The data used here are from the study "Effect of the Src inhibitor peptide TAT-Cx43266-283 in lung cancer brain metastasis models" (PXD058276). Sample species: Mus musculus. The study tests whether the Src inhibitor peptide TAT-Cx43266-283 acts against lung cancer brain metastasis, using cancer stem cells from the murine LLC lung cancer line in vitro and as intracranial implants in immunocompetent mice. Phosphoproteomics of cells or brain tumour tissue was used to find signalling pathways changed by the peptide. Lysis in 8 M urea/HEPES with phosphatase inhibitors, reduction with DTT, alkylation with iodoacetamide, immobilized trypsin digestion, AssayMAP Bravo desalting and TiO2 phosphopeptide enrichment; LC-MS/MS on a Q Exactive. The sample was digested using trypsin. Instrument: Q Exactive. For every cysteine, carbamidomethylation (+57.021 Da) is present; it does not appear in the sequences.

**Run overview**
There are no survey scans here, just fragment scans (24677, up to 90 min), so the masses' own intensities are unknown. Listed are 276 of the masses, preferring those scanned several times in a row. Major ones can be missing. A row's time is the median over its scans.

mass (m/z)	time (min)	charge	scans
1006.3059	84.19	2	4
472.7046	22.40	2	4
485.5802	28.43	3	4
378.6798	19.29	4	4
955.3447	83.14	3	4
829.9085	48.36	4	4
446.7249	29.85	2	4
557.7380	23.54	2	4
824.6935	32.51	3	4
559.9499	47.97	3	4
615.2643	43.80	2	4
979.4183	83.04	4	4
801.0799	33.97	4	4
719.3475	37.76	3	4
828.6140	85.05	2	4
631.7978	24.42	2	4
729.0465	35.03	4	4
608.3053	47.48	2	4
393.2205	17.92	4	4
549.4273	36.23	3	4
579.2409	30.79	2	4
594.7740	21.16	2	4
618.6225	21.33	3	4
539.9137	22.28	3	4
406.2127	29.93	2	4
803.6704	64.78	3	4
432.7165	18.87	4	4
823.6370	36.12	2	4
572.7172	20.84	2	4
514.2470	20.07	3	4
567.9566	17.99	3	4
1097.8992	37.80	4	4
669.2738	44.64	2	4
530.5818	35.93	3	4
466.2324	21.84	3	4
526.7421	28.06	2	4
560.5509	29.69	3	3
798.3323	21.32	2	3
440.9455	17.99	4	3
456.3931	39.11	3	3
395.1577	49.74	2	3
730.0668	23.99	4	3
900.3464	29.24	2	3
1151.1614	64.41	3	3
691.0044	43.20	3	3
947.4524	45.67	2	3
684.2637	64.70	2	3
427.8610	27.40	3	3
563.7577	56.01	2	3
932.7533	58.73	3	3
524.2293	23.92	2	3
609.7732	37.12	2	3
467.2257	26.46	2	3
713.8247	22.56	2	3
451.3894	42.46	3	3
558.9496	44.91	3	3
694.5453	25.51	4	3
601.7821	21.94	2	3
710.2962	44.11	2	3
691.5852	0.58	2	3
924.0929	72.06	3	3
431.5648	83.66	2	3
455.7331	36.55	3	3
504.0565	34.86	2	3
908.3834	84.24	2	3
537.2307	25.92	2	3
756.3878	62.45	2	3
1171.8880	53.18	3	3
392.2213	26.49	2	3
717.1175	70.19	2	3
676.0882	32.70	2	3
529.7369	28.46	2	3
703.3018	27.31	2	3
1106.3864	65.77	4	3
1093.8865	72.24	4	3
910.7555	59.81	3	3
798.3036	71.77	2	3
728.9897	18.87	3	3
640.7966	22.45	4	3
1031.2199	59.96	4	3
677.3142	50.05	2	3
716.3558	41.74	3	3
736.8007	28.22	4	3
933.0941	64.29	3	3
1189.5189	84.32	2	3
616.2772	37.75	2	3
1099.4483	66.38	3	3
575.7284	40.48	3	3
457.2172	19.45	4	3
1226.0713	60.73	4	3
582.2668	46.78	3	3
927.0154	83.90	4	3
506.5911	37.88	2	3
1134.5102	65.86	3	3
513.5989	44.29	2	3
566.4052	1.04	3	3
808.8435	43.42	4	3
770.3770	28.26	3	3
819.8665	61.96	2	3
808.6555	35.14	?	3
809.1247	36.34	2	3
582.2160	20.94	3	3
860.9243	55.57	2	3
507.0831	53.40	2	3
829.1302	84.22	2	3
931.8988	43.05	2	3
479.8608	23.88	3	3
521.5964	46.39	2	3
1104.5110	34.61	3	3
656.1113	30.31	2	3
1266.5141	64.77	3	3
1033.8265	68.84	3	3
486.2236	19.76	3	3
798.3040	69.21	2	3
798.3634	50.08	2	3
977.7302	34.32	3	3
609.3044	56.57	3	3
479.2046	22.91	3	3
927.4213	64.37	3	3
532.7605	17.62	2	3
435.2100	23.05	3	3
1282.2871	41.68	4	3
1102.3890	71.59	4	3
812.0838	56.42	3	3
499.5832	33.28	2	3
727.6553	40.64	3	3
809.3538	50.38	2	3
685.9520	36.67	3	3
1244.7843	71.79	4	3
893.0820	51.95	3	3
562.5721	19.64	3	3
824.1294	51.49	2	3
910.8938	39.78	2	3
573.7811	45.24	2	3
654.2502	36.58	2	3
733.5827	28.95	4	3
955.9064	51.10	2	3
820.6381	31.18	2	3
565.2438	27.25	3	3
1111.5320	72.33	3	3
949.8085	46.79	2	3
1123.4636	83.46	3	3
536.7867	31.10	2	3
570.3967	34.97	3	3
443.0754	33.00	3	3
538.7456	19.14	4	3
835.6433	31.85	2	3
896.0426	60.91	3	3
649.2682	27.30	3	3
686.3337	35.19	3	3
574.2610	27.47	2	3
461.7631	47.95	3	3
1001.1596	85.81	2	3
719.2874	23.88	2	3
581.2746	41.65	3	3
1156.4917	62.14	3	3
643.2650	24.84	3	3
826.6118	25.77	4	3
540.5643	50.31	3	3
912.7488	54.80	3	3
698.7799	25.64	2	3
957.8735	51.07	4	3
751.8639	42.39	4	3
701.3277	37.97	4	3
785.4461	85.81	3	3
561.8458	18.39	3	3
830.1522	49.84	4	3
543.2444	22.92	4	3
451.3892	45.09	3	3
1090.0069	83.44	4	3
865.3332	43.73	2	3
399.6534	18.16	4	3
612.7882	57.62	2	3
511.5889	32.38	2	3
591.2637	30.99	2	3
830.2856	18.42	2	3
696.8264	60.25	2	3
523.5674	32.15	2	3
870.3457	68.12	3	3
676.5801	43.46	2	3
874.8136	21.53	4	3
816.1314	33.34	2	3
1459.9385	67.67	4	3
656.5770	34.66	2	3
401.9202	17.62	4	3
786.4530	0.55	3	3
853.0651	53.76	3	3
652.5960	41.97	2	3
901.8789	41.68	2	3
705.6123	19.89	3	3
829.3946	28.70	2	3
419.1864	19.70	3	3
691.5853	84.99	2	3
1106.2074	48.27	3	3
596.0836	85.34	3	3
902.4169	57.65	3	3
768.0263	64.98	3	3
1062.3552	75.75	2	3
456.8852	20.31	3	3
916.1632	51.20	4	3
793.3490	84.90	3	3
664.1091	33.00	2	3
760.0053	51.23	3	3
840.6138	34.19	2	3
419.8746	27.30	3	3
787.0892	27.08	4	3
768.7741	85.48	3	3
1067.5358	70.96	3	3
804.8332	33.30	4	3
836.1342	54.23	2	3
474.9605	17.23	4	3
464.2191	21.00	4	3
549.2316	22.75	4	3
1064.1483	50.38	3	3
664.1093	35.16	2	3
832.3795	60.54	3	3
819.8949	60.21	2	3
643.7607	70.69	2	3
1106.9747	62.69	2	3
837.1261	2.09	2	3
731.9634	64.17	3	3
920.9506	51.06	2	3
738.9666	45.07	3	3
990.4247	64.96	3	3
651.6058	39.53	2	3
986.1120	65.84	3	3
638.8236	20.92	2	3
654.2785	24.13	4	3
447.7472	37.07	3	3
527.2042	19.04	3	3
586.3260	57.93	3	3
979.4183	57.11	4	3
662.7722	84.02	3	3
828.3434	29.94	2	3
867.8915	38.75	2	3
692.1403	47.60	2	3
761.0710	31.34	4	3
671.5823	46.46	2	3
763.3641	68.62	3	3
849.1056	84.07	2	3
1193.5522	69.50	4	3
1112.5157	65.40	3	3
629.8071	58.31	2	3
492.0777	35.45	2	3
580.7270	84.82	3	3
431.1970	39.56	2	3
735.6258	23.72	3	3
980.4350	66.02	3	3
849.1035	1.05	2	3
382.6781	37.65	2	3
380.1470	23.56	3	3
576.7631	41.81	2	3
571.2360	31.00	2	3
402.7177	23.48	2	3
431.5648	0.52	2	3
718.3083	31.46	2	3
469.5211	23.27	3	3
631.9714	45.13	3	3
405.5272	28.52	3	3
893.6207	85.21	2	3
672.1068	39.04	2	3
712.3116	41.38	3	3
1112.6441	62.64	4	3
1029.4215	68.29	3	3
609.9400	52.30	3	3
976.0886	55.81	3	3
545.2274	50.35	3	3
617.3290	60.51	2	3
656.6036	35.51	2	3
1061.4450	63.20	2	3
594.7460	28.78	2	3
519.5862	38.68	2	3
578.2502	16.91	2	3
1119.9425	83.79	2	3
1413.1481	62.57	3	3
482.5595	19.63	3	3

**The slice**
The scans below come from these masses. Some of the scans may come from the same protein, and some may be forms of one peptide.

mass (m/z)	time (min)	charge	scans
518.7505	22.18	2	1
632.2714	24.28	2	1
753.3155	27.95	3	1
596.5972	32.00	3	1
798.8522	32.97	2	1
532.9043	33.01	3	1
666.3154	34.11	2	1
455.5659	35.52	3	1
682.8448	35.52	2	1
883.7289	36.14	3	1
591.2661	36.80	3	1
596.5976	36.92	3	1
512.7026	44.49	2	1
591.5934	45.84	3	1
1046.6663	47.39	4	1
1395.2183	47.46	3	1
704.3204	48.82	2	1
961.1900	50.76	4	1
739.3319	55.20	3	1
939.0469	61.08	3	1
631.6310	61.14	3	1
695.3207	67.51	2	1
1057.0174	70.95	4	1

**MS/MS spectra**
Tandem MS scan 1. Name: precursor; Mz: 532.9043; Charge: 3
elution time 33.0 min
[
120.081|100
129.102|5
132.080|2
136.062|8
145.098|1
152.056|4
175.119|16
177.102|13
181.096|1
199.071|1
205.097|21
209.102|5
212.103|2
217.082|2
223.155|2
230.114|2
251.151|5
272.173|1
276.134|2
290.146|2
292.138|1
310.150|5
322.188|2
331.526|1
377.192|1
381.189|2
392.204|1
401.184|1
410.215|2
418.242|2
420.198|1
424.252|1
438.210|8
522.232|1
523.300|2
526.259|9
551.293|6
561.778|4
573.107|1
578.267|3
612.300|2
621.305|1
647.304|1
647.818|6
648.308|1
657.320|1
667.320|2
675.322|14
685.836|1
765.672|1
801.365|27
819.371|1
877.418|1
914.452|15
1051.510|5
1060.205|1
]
Assignment: FGATAHLGS(ph)PCKDR
Probability correct: 99%
Source protein: ATP-dependent RNA helicase DDX24 (Ddx24, Q9ESV0)
Matched peaks: 120.08 [Imm-F] | 175.12 [y1] | 177.10 [a2] | 205.10 [b2] | 209.10 [int AH] | 212.10 [int GAT-18] | 223.16 [int HL-28] | 230.11 [int GAT] | 251.15 [int HL] | 276.13 [b3] | 290.15 [y2] | 292.14 [int TAH-18] | 310.15 [int TAH] | 322.19 [int AHL] | 381.19 [int ATAH] | 401.18 [y7-98^2] | 418.24 [y3] | 526.26 [y9-98^2] | 561.78 [y10-98^2] | 578.27 [y4] | 612.30 [y11-98^2] | 647.82 [y12-98^2] | 675.32 [y5] | 801.37 [y7-98] | 914.45 [y8-98] | 1051.51 [y9-98]

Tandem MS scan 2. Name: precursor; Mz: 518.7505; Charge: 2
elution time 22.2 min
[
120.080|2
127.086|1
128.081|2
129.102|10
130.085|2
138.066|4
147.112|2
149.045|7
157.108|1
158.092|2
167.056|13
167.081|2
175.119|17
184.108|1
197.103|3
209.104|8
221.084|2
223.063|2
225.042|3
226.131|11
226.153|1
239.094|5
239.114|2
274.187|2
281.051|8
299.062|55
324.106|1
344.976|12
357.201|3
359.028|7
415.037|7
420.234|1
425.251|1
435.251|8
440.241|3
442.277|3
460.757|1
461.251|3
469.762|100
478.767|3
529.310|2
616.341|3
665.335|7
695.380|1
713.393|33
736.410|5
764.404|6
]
Assignment: S(ph)RPSSPAVR
Probability correct: 99%
Source protein: Zinc finger Ran-binding domain-containing protein 2 (Zranb2, Q9R020)
Matched peaks: 157.11 [y1-18] | 158.09 [y1-17] | 175.12 [y1] | 226.13 [b2-98] | 274.19 [y2] | 324.11 [b2] | 357.20 [y7^2] | 425.25 [y4-17] | 435.25 [y8^2] | 442.28 [y4] | 469.76 [parent-98^2] | 529.31 [y5] | 616.34 [y6] | 665.34 [b7-98] | 695.38 [y7-18] | 713.39 [y7] | 764.40 [b8-98]

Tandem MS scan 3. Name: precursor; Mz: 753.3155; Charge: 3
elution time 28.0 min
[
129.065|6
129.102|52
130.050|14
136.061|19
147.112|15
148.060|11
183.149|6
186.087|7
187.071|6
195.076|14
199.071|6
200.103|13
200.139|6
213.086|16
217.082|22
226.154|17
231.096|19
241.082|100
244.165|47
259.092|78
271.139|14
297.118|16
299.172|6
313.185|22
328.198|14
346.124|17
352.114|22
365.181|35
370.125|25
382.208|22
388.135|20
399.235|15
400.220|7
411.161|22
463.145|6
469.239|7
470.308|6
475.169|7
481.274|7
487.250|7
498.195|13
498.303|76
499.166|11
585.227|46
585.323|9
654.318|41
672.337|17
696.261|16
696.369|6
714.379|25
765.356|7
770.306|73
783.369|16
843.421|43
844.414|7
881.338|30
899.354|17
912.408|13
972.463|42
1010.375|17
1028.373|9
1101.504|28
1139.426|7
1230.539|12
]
Assignment: KAQAVSEEEEEEEGQSSS(ph)PK
Probability correct: 98%
Source protein: ATP-dependent RNA helicase DDX24 (Ddx24, Q9ESV0)
Matched peaks: 129.10 [y1-18] | 147.11 [y1] | 186.09 [int GQ] | 187.07 [int EG] | 199.07 [int SE-18] | 200.10 [int AQ] | 200.14 [b2] | 217.08 [int SE] | 226.15 [y2-18] | 231.10 [int EE-28] | 241.08 [int EE-18] | 244.17 [y2] | 259.09 [int EE] | 271.14 [int AQA] | 299.17 [int QAV] | 313.19 [y3-98] | 328.20 [b3] | 346.12 [int SEE] | 370.13 [int EEE-18] | 382.21 [b4-17] | 388.14 [int EEE] | 399.24 [b4] | 400.22 [y4-98] | 411.16 [y3] | 470.31 [a5] | 475.17 [int SEEE] | 481.27 [b5-17] | 487.25 [y5-98] | 498.20 [y4] | 498.30 [b5] | 585.23 [y5] | 672.34 [y7-98] | 696.26 [y6-17] | 696.37 [b7-18] | 714.38 [b7] | 770.31 [y7] | 843.42 [b8] | 881.34 [y8-18] | 899.35 [y8] | 972.46 [b9] | 1010.38 [y9-18] | 1101.50 [b10] | 1139.43 [y10-18] | 1230.54 [b11]

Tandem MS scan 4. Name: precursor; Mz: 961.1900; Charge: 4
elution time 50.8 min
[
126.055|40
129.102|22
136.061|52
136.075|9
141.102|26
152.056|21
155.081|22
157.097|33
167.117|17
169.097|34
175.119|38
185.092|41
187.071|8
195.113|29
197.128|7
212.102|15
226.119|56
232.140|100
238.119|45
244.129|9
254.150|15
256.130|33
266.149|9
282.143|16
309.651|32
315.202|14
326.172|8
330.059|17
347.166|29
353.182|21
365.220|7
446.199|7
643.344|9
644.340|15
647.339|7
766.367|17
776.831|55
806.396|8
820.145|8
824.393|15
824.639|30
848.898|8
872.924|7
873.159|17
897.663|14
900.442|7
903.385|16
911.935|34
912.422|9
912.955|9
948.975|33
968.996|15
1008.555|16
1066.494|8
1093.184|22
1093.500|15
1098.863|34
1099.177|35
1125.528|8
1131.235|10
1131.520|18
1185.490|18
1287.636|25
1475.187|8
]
Assignment: SPAPPPPAVFPAARPEPGEGLSS(ph)PAGGSYETGDRDDGR
Probability correct: 70%
Other possibilities: SPAPPPPAVFPAARPEPGEGLS(ph)SPAGGSYETGDRDDGR - 15%
Source protein: Myocyte-specific enhancer factor 2D (Mef2d, Q63943)
Matched peaks under the best match: 136.08 [Imm-Y] | 157.10 [a2] | 175.12 [y1] | 185.09 [b2] | 226.12 [int PAG] | 232.14 [y2] | 238.12 [b3-18] | 256.13 [b3] | 266.15 [int PAP] | 309.65 [y5^2] | 347.17 [y3] | 353.18 [b4] | 365.22 [int PPAV] | 446.20 [y8^2] | 644.34 [b7] | 776.83 [y15^2] | 1131.52 [y33^3]

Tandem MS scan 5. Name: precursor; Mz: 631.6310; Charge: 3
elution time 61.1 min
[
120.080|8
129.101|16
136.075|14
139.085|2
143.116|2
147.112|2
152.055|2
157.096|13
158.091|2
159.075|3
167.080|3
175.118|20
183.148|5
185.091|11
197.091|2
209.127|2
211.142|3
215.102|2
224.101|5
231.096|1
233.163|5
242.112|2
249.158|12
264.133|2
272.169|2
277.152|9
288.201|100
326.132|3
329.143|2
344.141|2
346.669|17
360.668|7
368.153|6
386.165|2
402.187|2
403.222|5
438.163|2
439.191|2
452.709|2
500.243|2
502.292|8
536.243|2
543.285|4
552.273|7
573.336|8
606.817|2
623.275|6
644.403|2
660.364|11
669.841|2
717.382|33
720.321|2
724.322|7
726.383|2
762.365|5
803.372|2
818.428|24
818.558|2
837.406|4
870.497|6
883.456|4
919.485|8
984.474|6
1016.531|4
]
Assignment: unidentified

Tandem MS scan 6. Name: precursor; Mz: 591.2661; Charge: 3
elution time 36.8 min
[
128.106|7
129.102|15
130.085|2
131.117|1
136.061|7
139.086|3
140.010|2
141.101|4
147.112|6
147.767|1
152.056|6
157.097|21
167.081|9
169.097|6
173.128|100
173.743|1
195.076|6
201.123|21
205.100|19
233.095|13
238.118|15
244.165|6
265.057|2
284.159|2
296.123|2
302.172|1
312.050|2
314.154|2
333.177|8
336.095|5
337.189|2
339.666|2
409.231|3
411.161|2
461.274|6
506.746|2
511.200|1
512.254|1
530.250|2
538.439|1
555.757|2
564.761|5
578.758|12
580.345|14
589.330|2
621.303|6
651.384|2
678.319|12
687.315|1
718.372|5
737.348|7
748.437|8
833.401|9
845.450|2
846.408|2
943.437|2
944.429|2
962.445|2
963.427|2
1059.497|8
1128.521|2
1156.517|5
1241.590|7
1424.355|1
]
Assignment: TVTMIS(ph)PEDEQKGEK
Probability correct: 99%
Source protein: Uncharacterized protein KIAA0513 (Kiaa0513, Q8R0A7)
Matched peaks: 129.10 [y1-18] | 130.09 [y1-17] | 147.11 [y1] | 173.13 [a2] | 201.12 [b2] | 205.10 [int TM-28] | 233.10 [int TM] | 265.06 [int S(ph)P] | 284.16 [b3-18] | 302.17 [b3] | 333.18 [y3] | 461.27 [y4] | 530.25 [y9^2] | 564.76 [y10-98^2] | 589.33 [y5] | 621.30 [y11-98^2] | 718.37 [y6] | 737.35 [y13-98^2] | 833.40 [y7] | 944.43 [y8-18] | 962.45 [y8] | 1059.50 [y9] | 1128.52 [y10-98] | 1241.59 [y11-98]

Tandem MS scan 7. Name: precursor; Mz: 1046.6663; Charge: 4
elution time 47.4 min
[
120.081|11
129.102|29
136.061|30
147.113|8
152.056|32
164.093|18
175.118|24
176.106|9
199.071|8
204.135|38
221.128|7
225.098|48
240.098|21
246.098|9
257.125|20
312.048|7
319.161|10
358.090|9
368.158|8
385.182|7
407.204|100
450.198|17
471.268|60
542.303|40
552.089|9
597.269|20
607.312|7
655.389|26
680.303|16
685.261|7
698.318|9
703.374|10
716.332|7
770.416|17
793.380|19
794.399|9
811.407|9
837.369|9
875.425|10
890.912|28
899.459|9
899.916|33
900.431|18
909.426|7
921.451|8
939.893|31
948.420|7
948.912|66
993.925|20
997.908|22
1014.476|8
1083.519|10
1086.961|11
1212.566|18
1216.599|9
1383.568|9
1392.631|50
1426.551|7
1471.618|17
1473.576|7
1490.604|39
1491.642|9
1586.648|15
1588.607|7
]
Assignment: unidentified

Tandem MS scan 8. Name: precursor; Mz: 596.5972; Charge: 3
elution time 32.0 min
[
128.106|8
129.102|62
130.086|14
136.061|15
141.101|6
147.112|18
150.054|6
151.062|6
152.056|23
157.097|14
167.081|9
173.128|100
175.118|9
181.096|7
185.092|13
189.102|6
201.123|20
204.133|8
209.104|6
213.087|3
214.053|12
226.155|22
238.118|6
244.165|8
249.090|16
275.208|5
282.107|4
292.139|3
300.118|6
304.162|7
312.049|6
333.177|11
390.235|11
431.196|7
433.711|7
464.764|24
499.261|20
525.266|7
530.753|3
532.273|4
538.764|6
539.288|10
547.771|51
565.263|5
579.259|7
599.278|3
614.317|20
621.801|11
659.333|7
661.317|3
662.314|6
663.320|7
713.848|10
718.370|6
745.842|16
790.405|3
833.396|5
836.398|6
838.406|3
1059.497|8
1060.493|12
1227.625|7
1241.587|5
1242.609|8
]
Relative to scan 6, the neutral mass is about 15.99 Da heavier. Recurring here: scan 6's b2, y1, y3, y6, y7 and y9.
Assignment: TVTM(ox)IS(ph)PEDEQKGEK
Probability correct: 95%
Other possibilities: TVT(ph)M(ox)ISPEDEQKGEK - 5%
Source protein: Uncharacterized protein KIAA0513 (Kiaa0513, Q8R0A7)
Matched peaks under the best match: 129.10 [y1-18] | 130.09 [y1-17] | 147.11 [y1] | 173.13 [a2] | 201.12 [b2] | 333.18 [y3] | 431.20 [b4-18] | 718.37 [y6] | 833.40 [y7] | 1059.50 [y9] | 1241.59 [y11-98]

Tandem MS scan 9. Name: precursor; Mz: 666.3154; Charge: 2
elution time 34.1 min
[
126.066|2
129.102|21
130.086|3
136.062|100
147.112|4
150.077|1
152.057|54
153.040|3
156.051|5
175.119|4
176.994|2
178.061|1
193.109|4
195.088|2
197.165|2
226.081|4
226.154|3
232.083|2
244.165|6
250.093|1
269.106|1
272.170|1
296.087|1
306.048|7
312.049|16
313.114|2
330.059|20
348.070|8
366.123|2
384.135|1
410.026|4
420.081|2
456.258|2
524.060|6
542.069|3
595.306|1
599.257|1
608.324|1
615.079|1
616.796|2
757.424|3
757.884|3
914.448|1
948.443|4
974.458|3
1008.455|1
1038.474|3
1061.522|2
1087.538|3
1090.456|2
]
Assignment: KLDTFQSTS(ph)PK
Probability correct: 45%
Other possibilities: KLDTFQS(ph)TSPK - 25%; KLDTFQST(ph)SPK - 15%; KLDT(ph)FQSTSPK - 5%
Source protein: ATP-dependent RNA helicase DDX24 (Ddx24, Q9ESV0)
Matched peaks under the best match: 129.10 [y1-18] | 130.09 [y1-17] | 147.11 [y1] | 226.15 [y2-18] | 244.17 [y2] | 1087.54 [b10-98] | 1090.46 [y9]

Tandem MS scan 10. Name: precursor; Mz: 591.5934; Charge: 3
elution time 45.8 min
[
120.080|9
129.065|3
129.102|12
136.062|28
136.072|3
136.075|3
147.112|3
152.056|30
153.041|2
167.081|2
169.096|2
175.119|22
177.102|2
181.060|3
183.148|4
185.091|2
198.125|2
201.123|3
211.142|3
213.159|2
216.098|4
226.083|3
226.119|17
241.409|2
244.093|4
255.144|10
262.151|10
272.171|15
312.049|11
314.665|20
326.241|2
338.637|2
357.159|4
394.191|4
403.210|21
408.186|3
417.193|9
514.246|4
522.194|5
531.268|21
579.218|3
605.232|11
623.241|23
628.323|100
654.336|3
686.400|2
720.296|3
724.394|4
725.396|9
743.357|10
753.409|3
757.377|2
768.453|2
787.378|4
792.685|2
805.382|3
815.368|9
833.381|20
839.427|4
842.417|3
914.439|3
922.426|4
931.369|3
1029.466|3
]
Assignment: GSEEHT(ph)PLVDPQMPR
Probability correct: 70%
Other possibilities: GS(ph)EEHTPLVDPQMPR - 30%
Source protein: Tubby-related protein 3 (Tulp3, O88413)
Matched peaks under the best match: 175.12 [y1] | 183.15 [int PL-28] | 198.13 [int PQ-28] | 211.14 [int PL] | 213.16 [int LV] | 226.12 [int PQ] | 255.14 [y2-17] | 272.17 [y2] | 314.67 [y5^2] | 357.16 [int PQM] | 403.21 [y3] | 417.19 [b8-98^2] | 514.25 [y4-17] | 522.19 [b5-18] | 531.27 [y4] | 623.24 [b6-98] | 628.32 [y5] | 720.30 [b7-98] | 743.36 [y6] | 833.38 [b8-98] | 842.42 [y7]

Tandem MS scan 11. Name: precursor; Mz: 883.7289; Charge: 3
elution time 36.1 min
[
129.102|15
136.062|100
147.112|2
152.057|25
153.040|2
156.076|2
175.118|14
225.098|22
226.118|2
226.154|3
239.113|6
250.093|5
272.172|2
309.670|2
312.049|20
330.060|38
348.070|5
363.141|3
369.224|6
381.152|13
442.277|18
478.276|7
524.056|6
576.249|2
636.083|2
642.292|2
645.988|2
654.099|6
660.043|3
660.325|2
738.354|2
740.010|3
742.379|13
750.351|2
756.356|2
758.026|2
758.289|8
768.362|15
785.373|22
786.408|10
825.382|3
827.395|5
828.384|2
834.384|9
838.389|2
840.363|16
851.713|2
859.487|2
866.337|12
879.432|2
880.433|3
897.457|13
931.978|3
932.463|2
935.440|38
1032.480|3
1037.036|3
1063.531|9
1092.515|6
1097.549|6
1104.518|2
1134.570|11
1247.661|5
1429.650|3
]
Assignment: HSSS(ph)PLS(ph)PGGPTHLAKPTATSSSER
Probability correct: 75%
Other possibilities: HSS(ph)SPLS(ph)PGGPTHLAKPTATSSSER - 10%
Source protein: Nuclear receptor corepressor 2 (Ncor2, Q9WU42)
Matched peaks under the best match: 175.12 [y1] | 225.10 [b2] | 381.15 [b4-98] | 758.29 [b7-98] | 838.39 [y8] | 897.46 [y18^2] | 931.98 [y19-98^2] | 935.44 [y9] | 1037.04 [y21-98^2] | 1063.53 [y10] | 1134.57 [y11] | 1247.66 [y12]

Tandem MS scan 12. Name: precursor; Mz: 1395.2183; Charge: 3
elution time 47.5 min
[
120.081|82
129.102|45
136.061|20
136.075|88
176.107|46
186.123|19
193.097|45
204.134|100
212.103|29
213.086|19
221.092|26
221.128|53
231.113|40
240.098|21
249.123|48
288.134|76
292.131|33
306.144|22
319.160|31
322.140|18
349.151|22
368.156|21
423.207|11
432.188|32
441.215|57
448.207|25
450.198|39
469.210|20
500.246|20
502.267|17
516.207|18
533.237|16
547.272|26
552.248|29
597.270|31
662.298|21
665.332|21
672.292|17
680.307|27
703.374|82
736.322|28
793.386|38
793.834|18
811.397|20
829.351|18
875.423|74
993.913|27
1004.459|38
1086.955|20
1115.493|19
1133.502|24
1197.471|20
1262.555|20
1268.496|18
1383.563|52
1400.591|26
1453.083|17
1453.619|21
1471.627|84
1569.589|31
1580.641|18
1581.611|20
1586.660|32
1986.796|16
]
Assignment: FTGYQTIQQQS(ph)SS(ph)ETEGEGGNTADASSEEEGDRVEDGK
Probability correct: 5%
Other possibilities: FTGYQTIQQQS(ph)SSETEGEGGNTADASS(ph)EEEGDRVEDGK - 5%; FTGYQTIQQQS(ph)SSETEGEGGNTADAS(ph)SEEEGDRVEDGK - 5%; FTGYQTIQQQS(ph)S(ph)SETEGEGGNTADASSEEEGDRVEDGK - 5%
Source protein: Hepatoma-derived growth factor-related protein 3 (Hdgfl3, Q9JMG7), if the peptide is right
Matched peaks under the best match: 120.08 [Imm-F] | 129.10 [y1-18] | 136.08 [Imm-Y] | 186.12 [y2-18] | 193.10 [int GY-28] | 204.13 [y2] | 221.09 [int GY] | 221.13 [a2] | 231.11 [b2-18] | 249.12 [b2] | 288.13 [b3-18] | 292.13 [int YQ] | 306.14 [b3] | 319.16 [y3] | 322.14 [int TGY] | 349.15 [int GYQ] | 441.22 [a4] | 448.21 [y4] | 450.20 [int TGYQ] | 469.21 [b4] | 500.25 [int DRVE] | 547.27 [y5] | 597.27 [b5] | 680.31 [b6-18] | 703.37 [y6] | 793.39 [b7-18] | 811.40 [b7] | 875.42 [y8] | 1004.46 [y9] | 1115.49 [y10-18] | 1133.50 [y10] | 1262.56 [y11]

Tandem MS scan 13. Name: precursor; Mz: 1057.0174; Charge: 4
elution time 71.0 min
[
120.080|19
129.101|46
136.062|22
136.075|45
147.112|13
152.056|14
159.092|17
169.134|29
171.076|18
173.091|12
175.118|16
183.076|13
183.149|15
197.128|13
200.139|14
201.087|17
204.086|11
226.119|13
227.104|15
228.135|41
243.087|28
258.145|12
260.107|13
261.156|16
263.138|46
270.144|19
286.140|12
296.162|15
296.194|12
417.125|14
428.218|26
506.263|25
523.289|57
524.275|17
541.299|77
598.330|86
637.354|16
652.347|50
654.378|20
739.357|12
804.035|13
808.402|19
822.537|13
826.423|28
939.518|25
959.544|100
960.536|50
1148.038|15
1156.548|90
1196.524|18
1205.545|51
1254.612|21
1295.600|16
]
Assignment: no peptide assigned

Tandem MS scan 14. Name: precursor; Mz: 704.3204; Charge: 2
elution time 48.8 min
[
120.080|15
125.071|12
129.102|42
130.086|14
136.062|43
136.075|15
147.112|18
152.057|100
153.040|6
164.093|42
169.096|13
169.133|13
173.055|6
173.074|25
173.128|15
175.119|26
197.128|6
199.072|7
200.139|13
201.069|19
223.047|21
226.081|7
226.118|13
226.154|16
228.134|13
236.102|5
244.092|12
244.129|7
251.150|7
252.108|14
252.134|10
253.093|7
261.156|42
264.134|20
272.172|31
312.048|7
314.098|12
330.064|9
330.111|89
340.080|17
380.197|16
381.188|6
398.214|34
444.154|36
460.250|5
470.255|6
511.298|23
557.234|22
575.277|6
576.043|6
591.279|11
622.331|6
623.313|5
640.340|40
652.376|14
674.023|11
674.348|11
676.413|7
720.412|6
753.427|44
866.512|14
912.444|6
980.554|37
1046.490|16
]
Assignment: S(ph)MENLIELHNK
Probability correct: 99%
Source protein: Tubby-related protein 3 (Tulp3, O88413)
Matched peaks: 129.10 [y1-18] | 130.09 [y1-17] | 147.11 [y1] | 201.07 [b2-98] | 244.13 [y2-17] | 261.16 [y2] | 330.11 [b3-98] | 381.19 [y3-17] | 398.21 [y3] | 444.15 [b4-98] | 511.30 [y4] | 557.23 [b5-98] | 622.33 [y5-18] | 623.31 [y5-17] | 640.34 [y5] | 753.43 [y6] | 866.51 [y7] | 912.44 [b8-98] | 980.55 [y8]

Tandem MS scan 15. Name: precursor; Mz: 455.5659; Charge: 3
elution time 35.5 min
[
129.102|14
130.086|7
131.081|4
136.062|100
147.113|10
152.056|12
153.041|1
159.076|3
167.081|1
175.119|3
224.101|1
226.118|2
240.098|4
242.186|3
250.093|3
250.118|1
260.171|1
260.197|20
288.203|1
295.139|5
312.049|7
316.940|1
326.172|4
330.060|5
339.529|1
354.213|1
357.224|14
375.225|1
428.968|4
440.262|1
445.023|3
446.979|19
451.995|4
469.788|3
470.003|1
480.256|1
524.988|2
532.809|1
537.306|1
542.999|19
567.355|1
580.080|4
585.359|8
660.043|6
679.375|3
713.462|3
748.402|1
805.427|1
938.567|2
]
Assignment: ASTS(ph)PQKPLDLK
Probability correct: 80%
Other possibilities: AST(ph)SPQKPLDLK - 10%
Source protein: Nuclear receptor corepressor 2 (Ncor2, Q9WU42)
Matched peaks under the best match: 129.10 [y1-18] | 130.09 [y1-17] | 131.08 [a2] | 147.11 [y1] | 159.08 [b2] | 242.19 [y2-18] | 260.20 [y2] | 375.23 [y3] | 469.79 [y8^2] | 567.36 [y5-18] | 585.36 [y5] | 713.46 [y6] | 938.57 [y8]

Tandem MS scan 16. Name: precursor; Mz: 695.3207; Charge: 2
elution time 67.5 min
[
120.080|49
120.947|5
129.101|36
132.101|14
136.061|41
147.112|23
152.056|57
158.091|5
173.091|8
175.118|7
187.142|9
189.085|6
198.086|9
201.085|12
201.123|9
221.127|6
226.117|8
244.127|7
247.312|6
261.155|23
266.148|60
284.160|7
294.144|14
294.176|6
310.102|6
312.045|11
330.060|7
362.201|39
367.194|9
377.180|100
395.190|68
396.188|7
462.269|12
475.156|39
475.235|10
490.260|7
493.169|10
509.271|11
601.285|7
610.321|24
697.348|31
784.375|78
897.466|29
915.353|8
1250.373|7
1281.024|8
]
Assignment: (pyro)-QS(ph)LTLSSTFTNK
Probability correct: 98%
Source protein: High affinity choline transporter 1 (Slc5a7, Q8BGY9)
Matched peaks: 120.08 [Imm-F] | 129.10 [y1-18] | 147.11 [y1] | 189.09 [int ST] | 201.12 [int LS] | 244.13 [y2-17] | 261.16 [y2] | 294.14 [b3-98] | 362.20 [y3] | 395.19 [b4-98] | 475.16 [b4-18] | 493.17 [b4] | 509.27 [y4] | 610.32 [y5] | 697.35 [y6] | 784.38 [y7] | 897.47 [y8]

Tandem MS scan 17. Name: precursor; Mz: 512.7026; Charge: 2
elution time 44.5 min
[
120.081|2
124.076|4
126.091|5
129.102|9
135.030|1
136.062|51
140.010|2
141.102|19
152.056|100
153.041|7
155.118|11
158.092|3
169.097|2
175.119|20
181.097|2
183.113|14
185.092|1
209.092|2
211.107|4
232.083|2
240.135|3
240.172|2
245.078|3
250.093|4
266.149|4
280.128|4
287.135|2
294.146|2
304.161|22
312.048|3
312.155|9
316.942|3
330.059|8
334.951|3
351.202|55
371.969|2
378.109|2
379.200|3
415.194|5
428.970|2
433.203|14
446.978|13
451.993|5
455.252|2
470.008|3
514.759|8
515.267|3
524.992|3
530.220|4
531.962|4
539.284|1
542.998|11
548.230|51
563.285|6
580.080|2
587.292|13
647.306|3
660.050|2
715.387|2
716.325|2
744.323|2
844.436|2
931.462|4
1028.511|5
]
Assignment: (pyro)-QVS(ph)VDEER
Probability correct: 99%
Source protein: Junctophilin-3 (Jph3, Q9ET77)
Matched peaks: 158.09 [y1-17] | 175.12 [y1] | 183.11 [a2] | 211.11 [b2] | 280.13 [b3-98] | 287.14 [y2-17] | 304.16 [y2] | 378.11 [b3] | 379.20 [b4-98] | 415.19 [y3-18] | 433.20 [y3] | 530.22 [y4-18] | 548.23 [y4] | 716.33 [y6-98]

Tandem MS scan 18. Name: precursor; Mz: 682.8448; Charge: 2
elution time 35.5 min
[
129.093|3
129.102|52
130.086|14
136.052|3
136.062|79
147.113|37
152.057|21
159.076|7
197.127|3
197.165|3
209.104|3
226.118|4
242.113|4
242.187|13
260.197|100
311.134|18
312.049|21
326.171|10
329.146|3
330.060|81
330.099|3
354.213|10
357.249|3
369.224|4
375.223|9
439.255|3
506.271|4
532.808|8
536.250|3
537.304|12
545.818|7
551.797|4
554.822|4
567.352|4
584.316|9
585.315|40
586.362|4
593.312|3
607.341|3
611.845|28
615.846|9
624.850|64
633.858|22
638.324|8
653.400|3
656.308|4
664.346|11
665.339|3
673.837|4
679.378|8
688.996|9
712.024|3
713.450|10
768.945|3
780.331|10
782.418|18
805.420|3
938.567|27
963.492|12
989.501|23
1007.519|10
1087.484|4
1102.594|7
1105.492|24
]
Assignment: ASTS(ph)PQKPLDLK
Probability correct: 85%
Other possibilities: AST(ph)SPQKPLDLK - 15%
Source protein: Nuclear receptor corepressor 2 (Ncor2, Q9WU42)
Matched peaks under the best match: 129.10 [y1-18] | 130.09 [y1-17] | 147.11 [y1] | 159.08 [b2] | 242.11 [b3-18] | 242.19 [y2-18] | 260.20 [y2] | 326.17 [int PLD] | 329.15 [b4-98] | 354.21 [int PQK] | 375.22 [y3] | 439.26 [int PLDL] | 554.82 [y10-98^2] | 567.35 [y5-18] | 633.86 [parent-98^2] | 638.32 [y11-18^2] | 673.84 [parent-18^2] | 679.38 [int PQKPLD] | 713.45 [y6] | 780.33 [b7] | 938.57 [y8] | 1007.52 [b10-98] | 1087.48 [b10-18] | 1105.49 [b10]

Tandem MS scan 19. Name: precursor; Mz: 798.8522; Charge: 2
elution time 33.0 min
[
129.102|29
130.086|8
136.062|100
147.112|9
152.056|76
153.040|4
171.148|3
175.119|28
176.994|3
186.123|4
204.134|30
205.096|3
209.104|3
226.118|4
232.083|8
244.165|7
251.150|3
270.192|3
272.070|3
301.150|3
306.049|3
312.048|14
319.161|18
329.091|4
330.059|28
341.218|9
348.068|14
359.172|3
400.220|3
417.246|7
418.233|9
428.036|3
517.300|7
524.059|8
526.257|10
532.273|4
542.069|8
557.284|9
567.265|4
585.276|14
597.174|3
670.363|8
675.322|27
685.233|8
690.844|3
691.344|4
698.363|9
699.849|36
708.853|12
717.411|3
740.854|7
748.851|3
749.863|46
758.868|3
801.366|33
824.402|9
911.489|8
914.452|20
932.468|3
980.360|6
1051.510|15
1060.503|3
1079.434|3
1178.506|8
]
The same neutral mass as scan 1, in a different charge state and at about the same time. Recurring here: scan 1's b2, y1 and y5.
Assignment: FGATAHLGS(ph)PCKDR
Probability correct: 99%
Source protein: ATP-dependent RNA helicase DDX24 (Ddx24, Q9ESV0)
Matched peaks: 175.12 [y1] | 205.10 [b2] | 301.15 [int GATA] | 359.17 [b4-18] | 526.26 [y9-98^2] | 557.28 [a6] | 567.27 [b6-18] | 585.28 [b6] | 670.36 [a7] | 675.32 [y5] | 698.36 [b7] | 749.86 [parent-98^2] | 801.37 [y7-98] | 824.40 [b9-98] | 914.45 [y8-98] | 1051.51 [y9-98]

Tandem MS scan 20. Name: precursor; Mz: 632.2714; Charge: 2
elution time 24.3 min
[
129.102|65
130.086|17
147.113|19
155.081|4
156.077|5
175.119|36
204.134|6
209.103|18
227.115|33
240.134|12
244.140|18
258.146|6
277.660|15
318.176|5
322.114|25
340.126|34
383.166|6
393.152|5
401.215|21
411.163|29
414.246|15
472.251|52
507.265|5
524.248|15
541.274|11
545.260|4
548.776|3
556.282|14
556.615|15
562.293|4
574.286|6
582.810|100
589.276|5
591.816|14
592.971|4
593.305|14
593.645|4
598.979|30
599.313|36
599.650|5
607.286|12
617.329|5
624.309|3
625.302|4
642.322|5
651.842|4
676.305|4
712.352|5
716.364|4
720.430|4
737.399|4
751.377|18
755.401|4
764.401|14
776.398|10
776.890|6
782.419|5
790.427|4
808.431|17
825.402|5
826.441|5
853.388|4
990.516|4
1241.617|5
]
Assignment: SDHALTS(ph)PGGGGK
Probability correct: 98%
Source protein: Nuclear receptor corepressor 2 (Ncor2, Q9WU42)
Matched peaks: 129.10 [y1-18] | 130.09 [y1-17] | 147.11 [y1] | 204.13 [y2] | 318.18 [y4] | 322.11 [b3-18] | 340.13 [b3] | 383.17 [a4] | 393.15 [b4-18] | 411.16 [b4] | 472.25 [y6] | 524.25 [b5] | 541.27 [y7-98] | 607.29 [b6-18] | 625.30 [b6] | 642.32 [y8-98] | 755.40 [y9-98] | 826.44 [y10-98] | 853.39 [y9]

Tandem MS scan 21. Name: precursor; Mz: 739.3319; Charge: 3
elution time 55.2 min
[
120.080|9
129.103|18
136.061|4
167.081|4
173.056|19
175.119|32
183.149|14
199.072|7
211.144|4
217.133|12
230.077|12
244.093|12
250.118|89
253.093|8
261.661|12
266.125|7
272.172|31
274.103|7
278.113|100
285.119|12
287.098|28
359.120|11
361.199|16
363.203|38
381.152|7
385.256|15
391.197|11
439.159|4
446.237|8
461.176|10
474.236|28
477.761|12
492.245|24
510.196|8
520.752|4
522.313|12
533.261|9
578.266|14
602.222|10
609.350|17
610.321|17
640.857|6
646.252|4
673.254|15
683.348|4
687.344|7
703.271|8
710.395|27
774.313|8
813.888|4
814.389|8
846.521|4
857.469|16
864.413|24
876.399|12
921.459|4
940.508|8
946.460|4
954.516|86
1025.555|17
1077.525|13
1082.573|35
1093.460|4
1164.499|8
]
Assignment: (pyro)-QS(ph)PLTYEDHGAPFTSHLPR
Probability correct: 98%
Source protein: Nuclear receptor corepressor 2 (Ncor2, Q9WU42)
Matched peaks: 120.08 [Imm-F] | 175.12 [y1] | 183.15 [int PL-28] | 211.14 [int PL] | 253.09 [int DH] | 261.66 [y4^2] | 266.13 [int HGA] | 272.17 [y2] | 278.11 [b3-98] | 381.15 [int DHGA] | 385.26 [y3] | 391.20 [b4-98] | 439.16 [int EDHG] | 477.76 [y8^2] | 492.25 [b5-98] | 522.31 [y4] | 609.35 [y5] | 610.32 [y11^2] | 683.35 [int PFTSHL] | 710.40 [y6] | 813.89 [y14^2] | 814.39 [y14^2 13C] | 857.47 [y7] | 864.41 [y15^2] | 954.52 [y8] | 1025.56 [y9] | 1082.57 [y10] | 1093.46 [b10-98] | 1164.50 [b11-98]

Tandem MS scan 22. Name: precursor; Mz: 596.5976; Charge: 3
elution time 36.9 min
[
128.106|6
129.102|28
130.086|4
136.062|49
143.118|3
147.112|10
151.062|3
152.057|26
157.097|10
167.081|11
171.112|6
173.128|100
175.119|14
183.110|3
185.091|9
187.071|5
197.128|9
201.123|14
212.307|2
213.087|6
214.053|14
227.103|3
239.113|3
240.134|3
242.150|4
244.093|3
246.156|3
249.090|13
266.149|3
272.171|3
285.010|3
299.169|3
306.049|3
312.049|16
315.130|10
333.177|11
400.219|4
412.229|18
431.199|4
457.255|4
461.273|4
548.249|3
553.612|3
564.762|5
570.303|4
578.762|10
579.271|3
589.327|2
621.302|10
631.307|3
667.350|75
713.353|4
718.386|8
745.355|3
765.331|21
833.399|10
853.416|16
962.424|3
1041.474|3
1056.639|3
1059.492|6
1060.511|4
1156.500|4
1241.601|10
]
The same precursor as scan 8, but 5 min later. Recurring here: that scan's b2, y1, y3, y6, y7 and y9.
Assignment: TVTM(ox)IS(ph)PEDEQKGEK
Probability correct: 99%
Source protein: Uncharacterized protein KIAA0513 (Kiaa0513, Q8R0A7)
Matched peaks: 129.10 [y1-18] | 130.09 [y1-17] | 147.11 [y1] | 173.13 [a2] | 183.11 [b2-18] | 201.12 [b2] | 333.18 [y3] | 431.20 [b4-18] | 461.27 [y4] | 564.76 [y10-98^2] | 589.33 [y5] | 621.30 [y11-98^2] | 631.31 [b6-98] | 718.39 [y6] | 745.36 [y13-98^2] | 833.40 [y7] | 962.42 [y8] | 1041.47 [y9-18] | 1059.49 [y9] | 1241.60 [y11-98]

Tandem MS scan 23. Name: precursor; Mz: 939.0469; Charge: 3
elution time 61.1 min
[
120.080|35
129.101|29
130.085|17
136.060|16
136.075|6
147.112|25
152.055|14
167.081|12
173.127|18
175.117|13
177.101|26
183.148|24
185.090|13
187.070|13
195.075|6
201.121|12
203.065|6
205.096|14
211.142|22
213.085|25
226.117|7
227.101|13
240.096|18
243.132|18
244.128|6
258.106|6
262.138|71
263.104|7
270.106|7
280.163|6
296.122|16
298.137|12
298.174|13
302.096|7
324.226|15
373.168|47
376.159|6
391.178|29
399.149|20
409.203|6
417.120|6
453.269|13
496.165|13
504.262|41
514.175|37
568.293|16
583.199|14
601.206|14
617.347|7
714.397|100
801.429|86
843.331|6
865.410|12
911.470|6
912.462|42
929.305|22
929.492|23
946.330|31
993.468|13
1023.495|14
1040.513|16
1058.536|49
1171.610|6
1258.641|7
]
Assignment: GFNGCDS(ph)PEPDGEDSLEQSPLLEDK
Probability correct: 98%
Source protein: Myocyte-specific enhancer factor 2D (Mef2d, Q63943)
Matched peaks: 120.08 [Imm-F] | 129.10 [y1-18] | 130.09 [y1-17] | 147.11 [y1] | 167.08 [int SP-18] | 173.13 [int SL-28] | 177.10 [a2] | 183.15 [int PL-28] | 185.09 [int SP] | 187.07 [int GE] | 201.12 [int SL] | 203.07 [int DS] | 205.10 [b2] | 211.14 [int PL] | 213.09 [int PD] | 227.10 [int PE] | 240.10 [int EQ-18] | 243.13 [int LE] | 244.13 [y2-18] | 258.11 [int EQ] | 262.14 [y2] | 270.11 [int PDG] | 280.16 [int SPL-18] | 298.17 [int SPL] | 302.10 [int DGE] | 324.23 [int PLL] | 373.17 [y3-18] | 376.16 [b4] | 391.18 [y3] | 399.15 [int EPDG] | 417.12 [int DGED] | 453.27 [int PLLE] | 504.26 [y4] | 514.18 [int PDGED] | 568.29 [int PLLED] | 601.21 [int PDGEDS] | 617.35 [y5] | 714.40 [y6] | 801.43 [y7] | 911.47 [y8-18] | 912.46 [y8-17] | 929.49 [y8] | 946.33 [b9-98] | 1040.51 [y9-18] | 1058.54 [y9] | 1171.61 [y10] | 1258.64 [y11]

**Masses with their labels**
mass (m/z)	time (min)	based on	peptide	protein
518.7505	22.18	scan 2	S(ph)RPSSPAVR	Zranb2
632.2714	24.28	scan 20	SDHALTS(ph)PGGGGK	Ncor2
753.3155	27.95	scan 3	KAQAVSEEEEEEEGQSSS(ph)PK	Ddx24
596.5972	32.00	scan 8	TVTM(ox)IS(ph)PEDEQKGEK (site uncertain)	Kiaa0513
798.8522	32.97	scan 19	FGATAHLGS(ph)PCKDR	Ddx24
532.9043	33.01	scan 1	FGATAHLGS(ph)PCKDR	Ddx24
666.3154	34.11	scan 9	KLDTFQSTS(ph)PK (site uncertain)	Ddx24
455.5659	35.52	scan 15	ASTS(ph)PQKPLDLK (site uncertain)	Ncor2
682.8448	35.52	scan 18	ASTS(ph)PQKPLDLK (site uncertain)	Ncor2
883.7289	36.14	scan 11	HSSS(ph)PLS(ph)PGGPTHLAKPTATSSSER (site uncertain)	Ncor2
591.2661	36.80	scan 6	TVTMIS(ph)PEDEQKGEK	Kiaa0513
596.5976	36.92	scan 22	TVTM(ox)IS(ph)PEDEQKGEK	Kiaa0513
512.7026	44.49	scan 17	(pyro)-QVS(ph)VDEER	Jph3
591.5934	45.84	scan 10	GSEEHT(ph)PLVDPQMPR (site uncertain)	Tulp3
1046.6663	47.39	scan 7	unknown	-
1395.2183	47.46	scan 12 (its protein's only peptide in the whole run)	FTGYQTIQQQS(ph)SS(ph)ETEGEGGNTADASSEEEGDRVEDGK (only a guess)	Hdgfl3, if the peptide is right (rests on one peptide)
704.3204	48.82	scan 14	S(ph)MENLIELHNK	Tulp3
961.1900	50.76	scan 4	SPAPPPPAVFPAARPEPGEGLSS(ph)PAGGSYETGDRDDGR (site uncertain)	Mef2d
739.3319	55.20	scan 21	(pyro)-QS(ph)PLTYEDHGAPFTSHLPR	Ncor2
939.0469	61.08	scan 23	GFNGCDS(ph)PEPDGEDSLEQSPLLEDK	Mef2d
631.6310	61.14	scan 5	unknown	-
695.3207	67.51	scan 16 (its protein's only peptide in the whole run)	(pyro)-QS(ph)LTLSSTFTNK	Slc5a7 (rests on one peptide)
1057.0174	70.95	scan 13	unknown	-

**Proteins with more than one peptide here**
- Scans 1, 3, 9 and 19: 3 peptides of ATP-dependent RNA helicase DDX24 (Ddx24, Q9ESV0). These scans cover residues 75-94, 162-172 and 280-293 of its 857 residues.
- Scans 4 and 23: 2 peptides of Myocyte-specific enhancer factor 2D (Mef2d, Q63943). These scans cover residues 92-116 and 443-480 of its 514 residues.
- Scans 10 and 14: 2 peptides of Tubby-related protein 3 (Tulp3, O88413). These scans cover residues 64-78 and 372-382 of its 460 residues.
- Scans 11, 15, 18, 20 and 21: 4 peptides of Nuclear receptor corepressor 2 (Ncor2, Q9WU42). These scans cover residues 952-963, 1508-1526, 1743-1767 and 2345-2357 of its 2472 residues.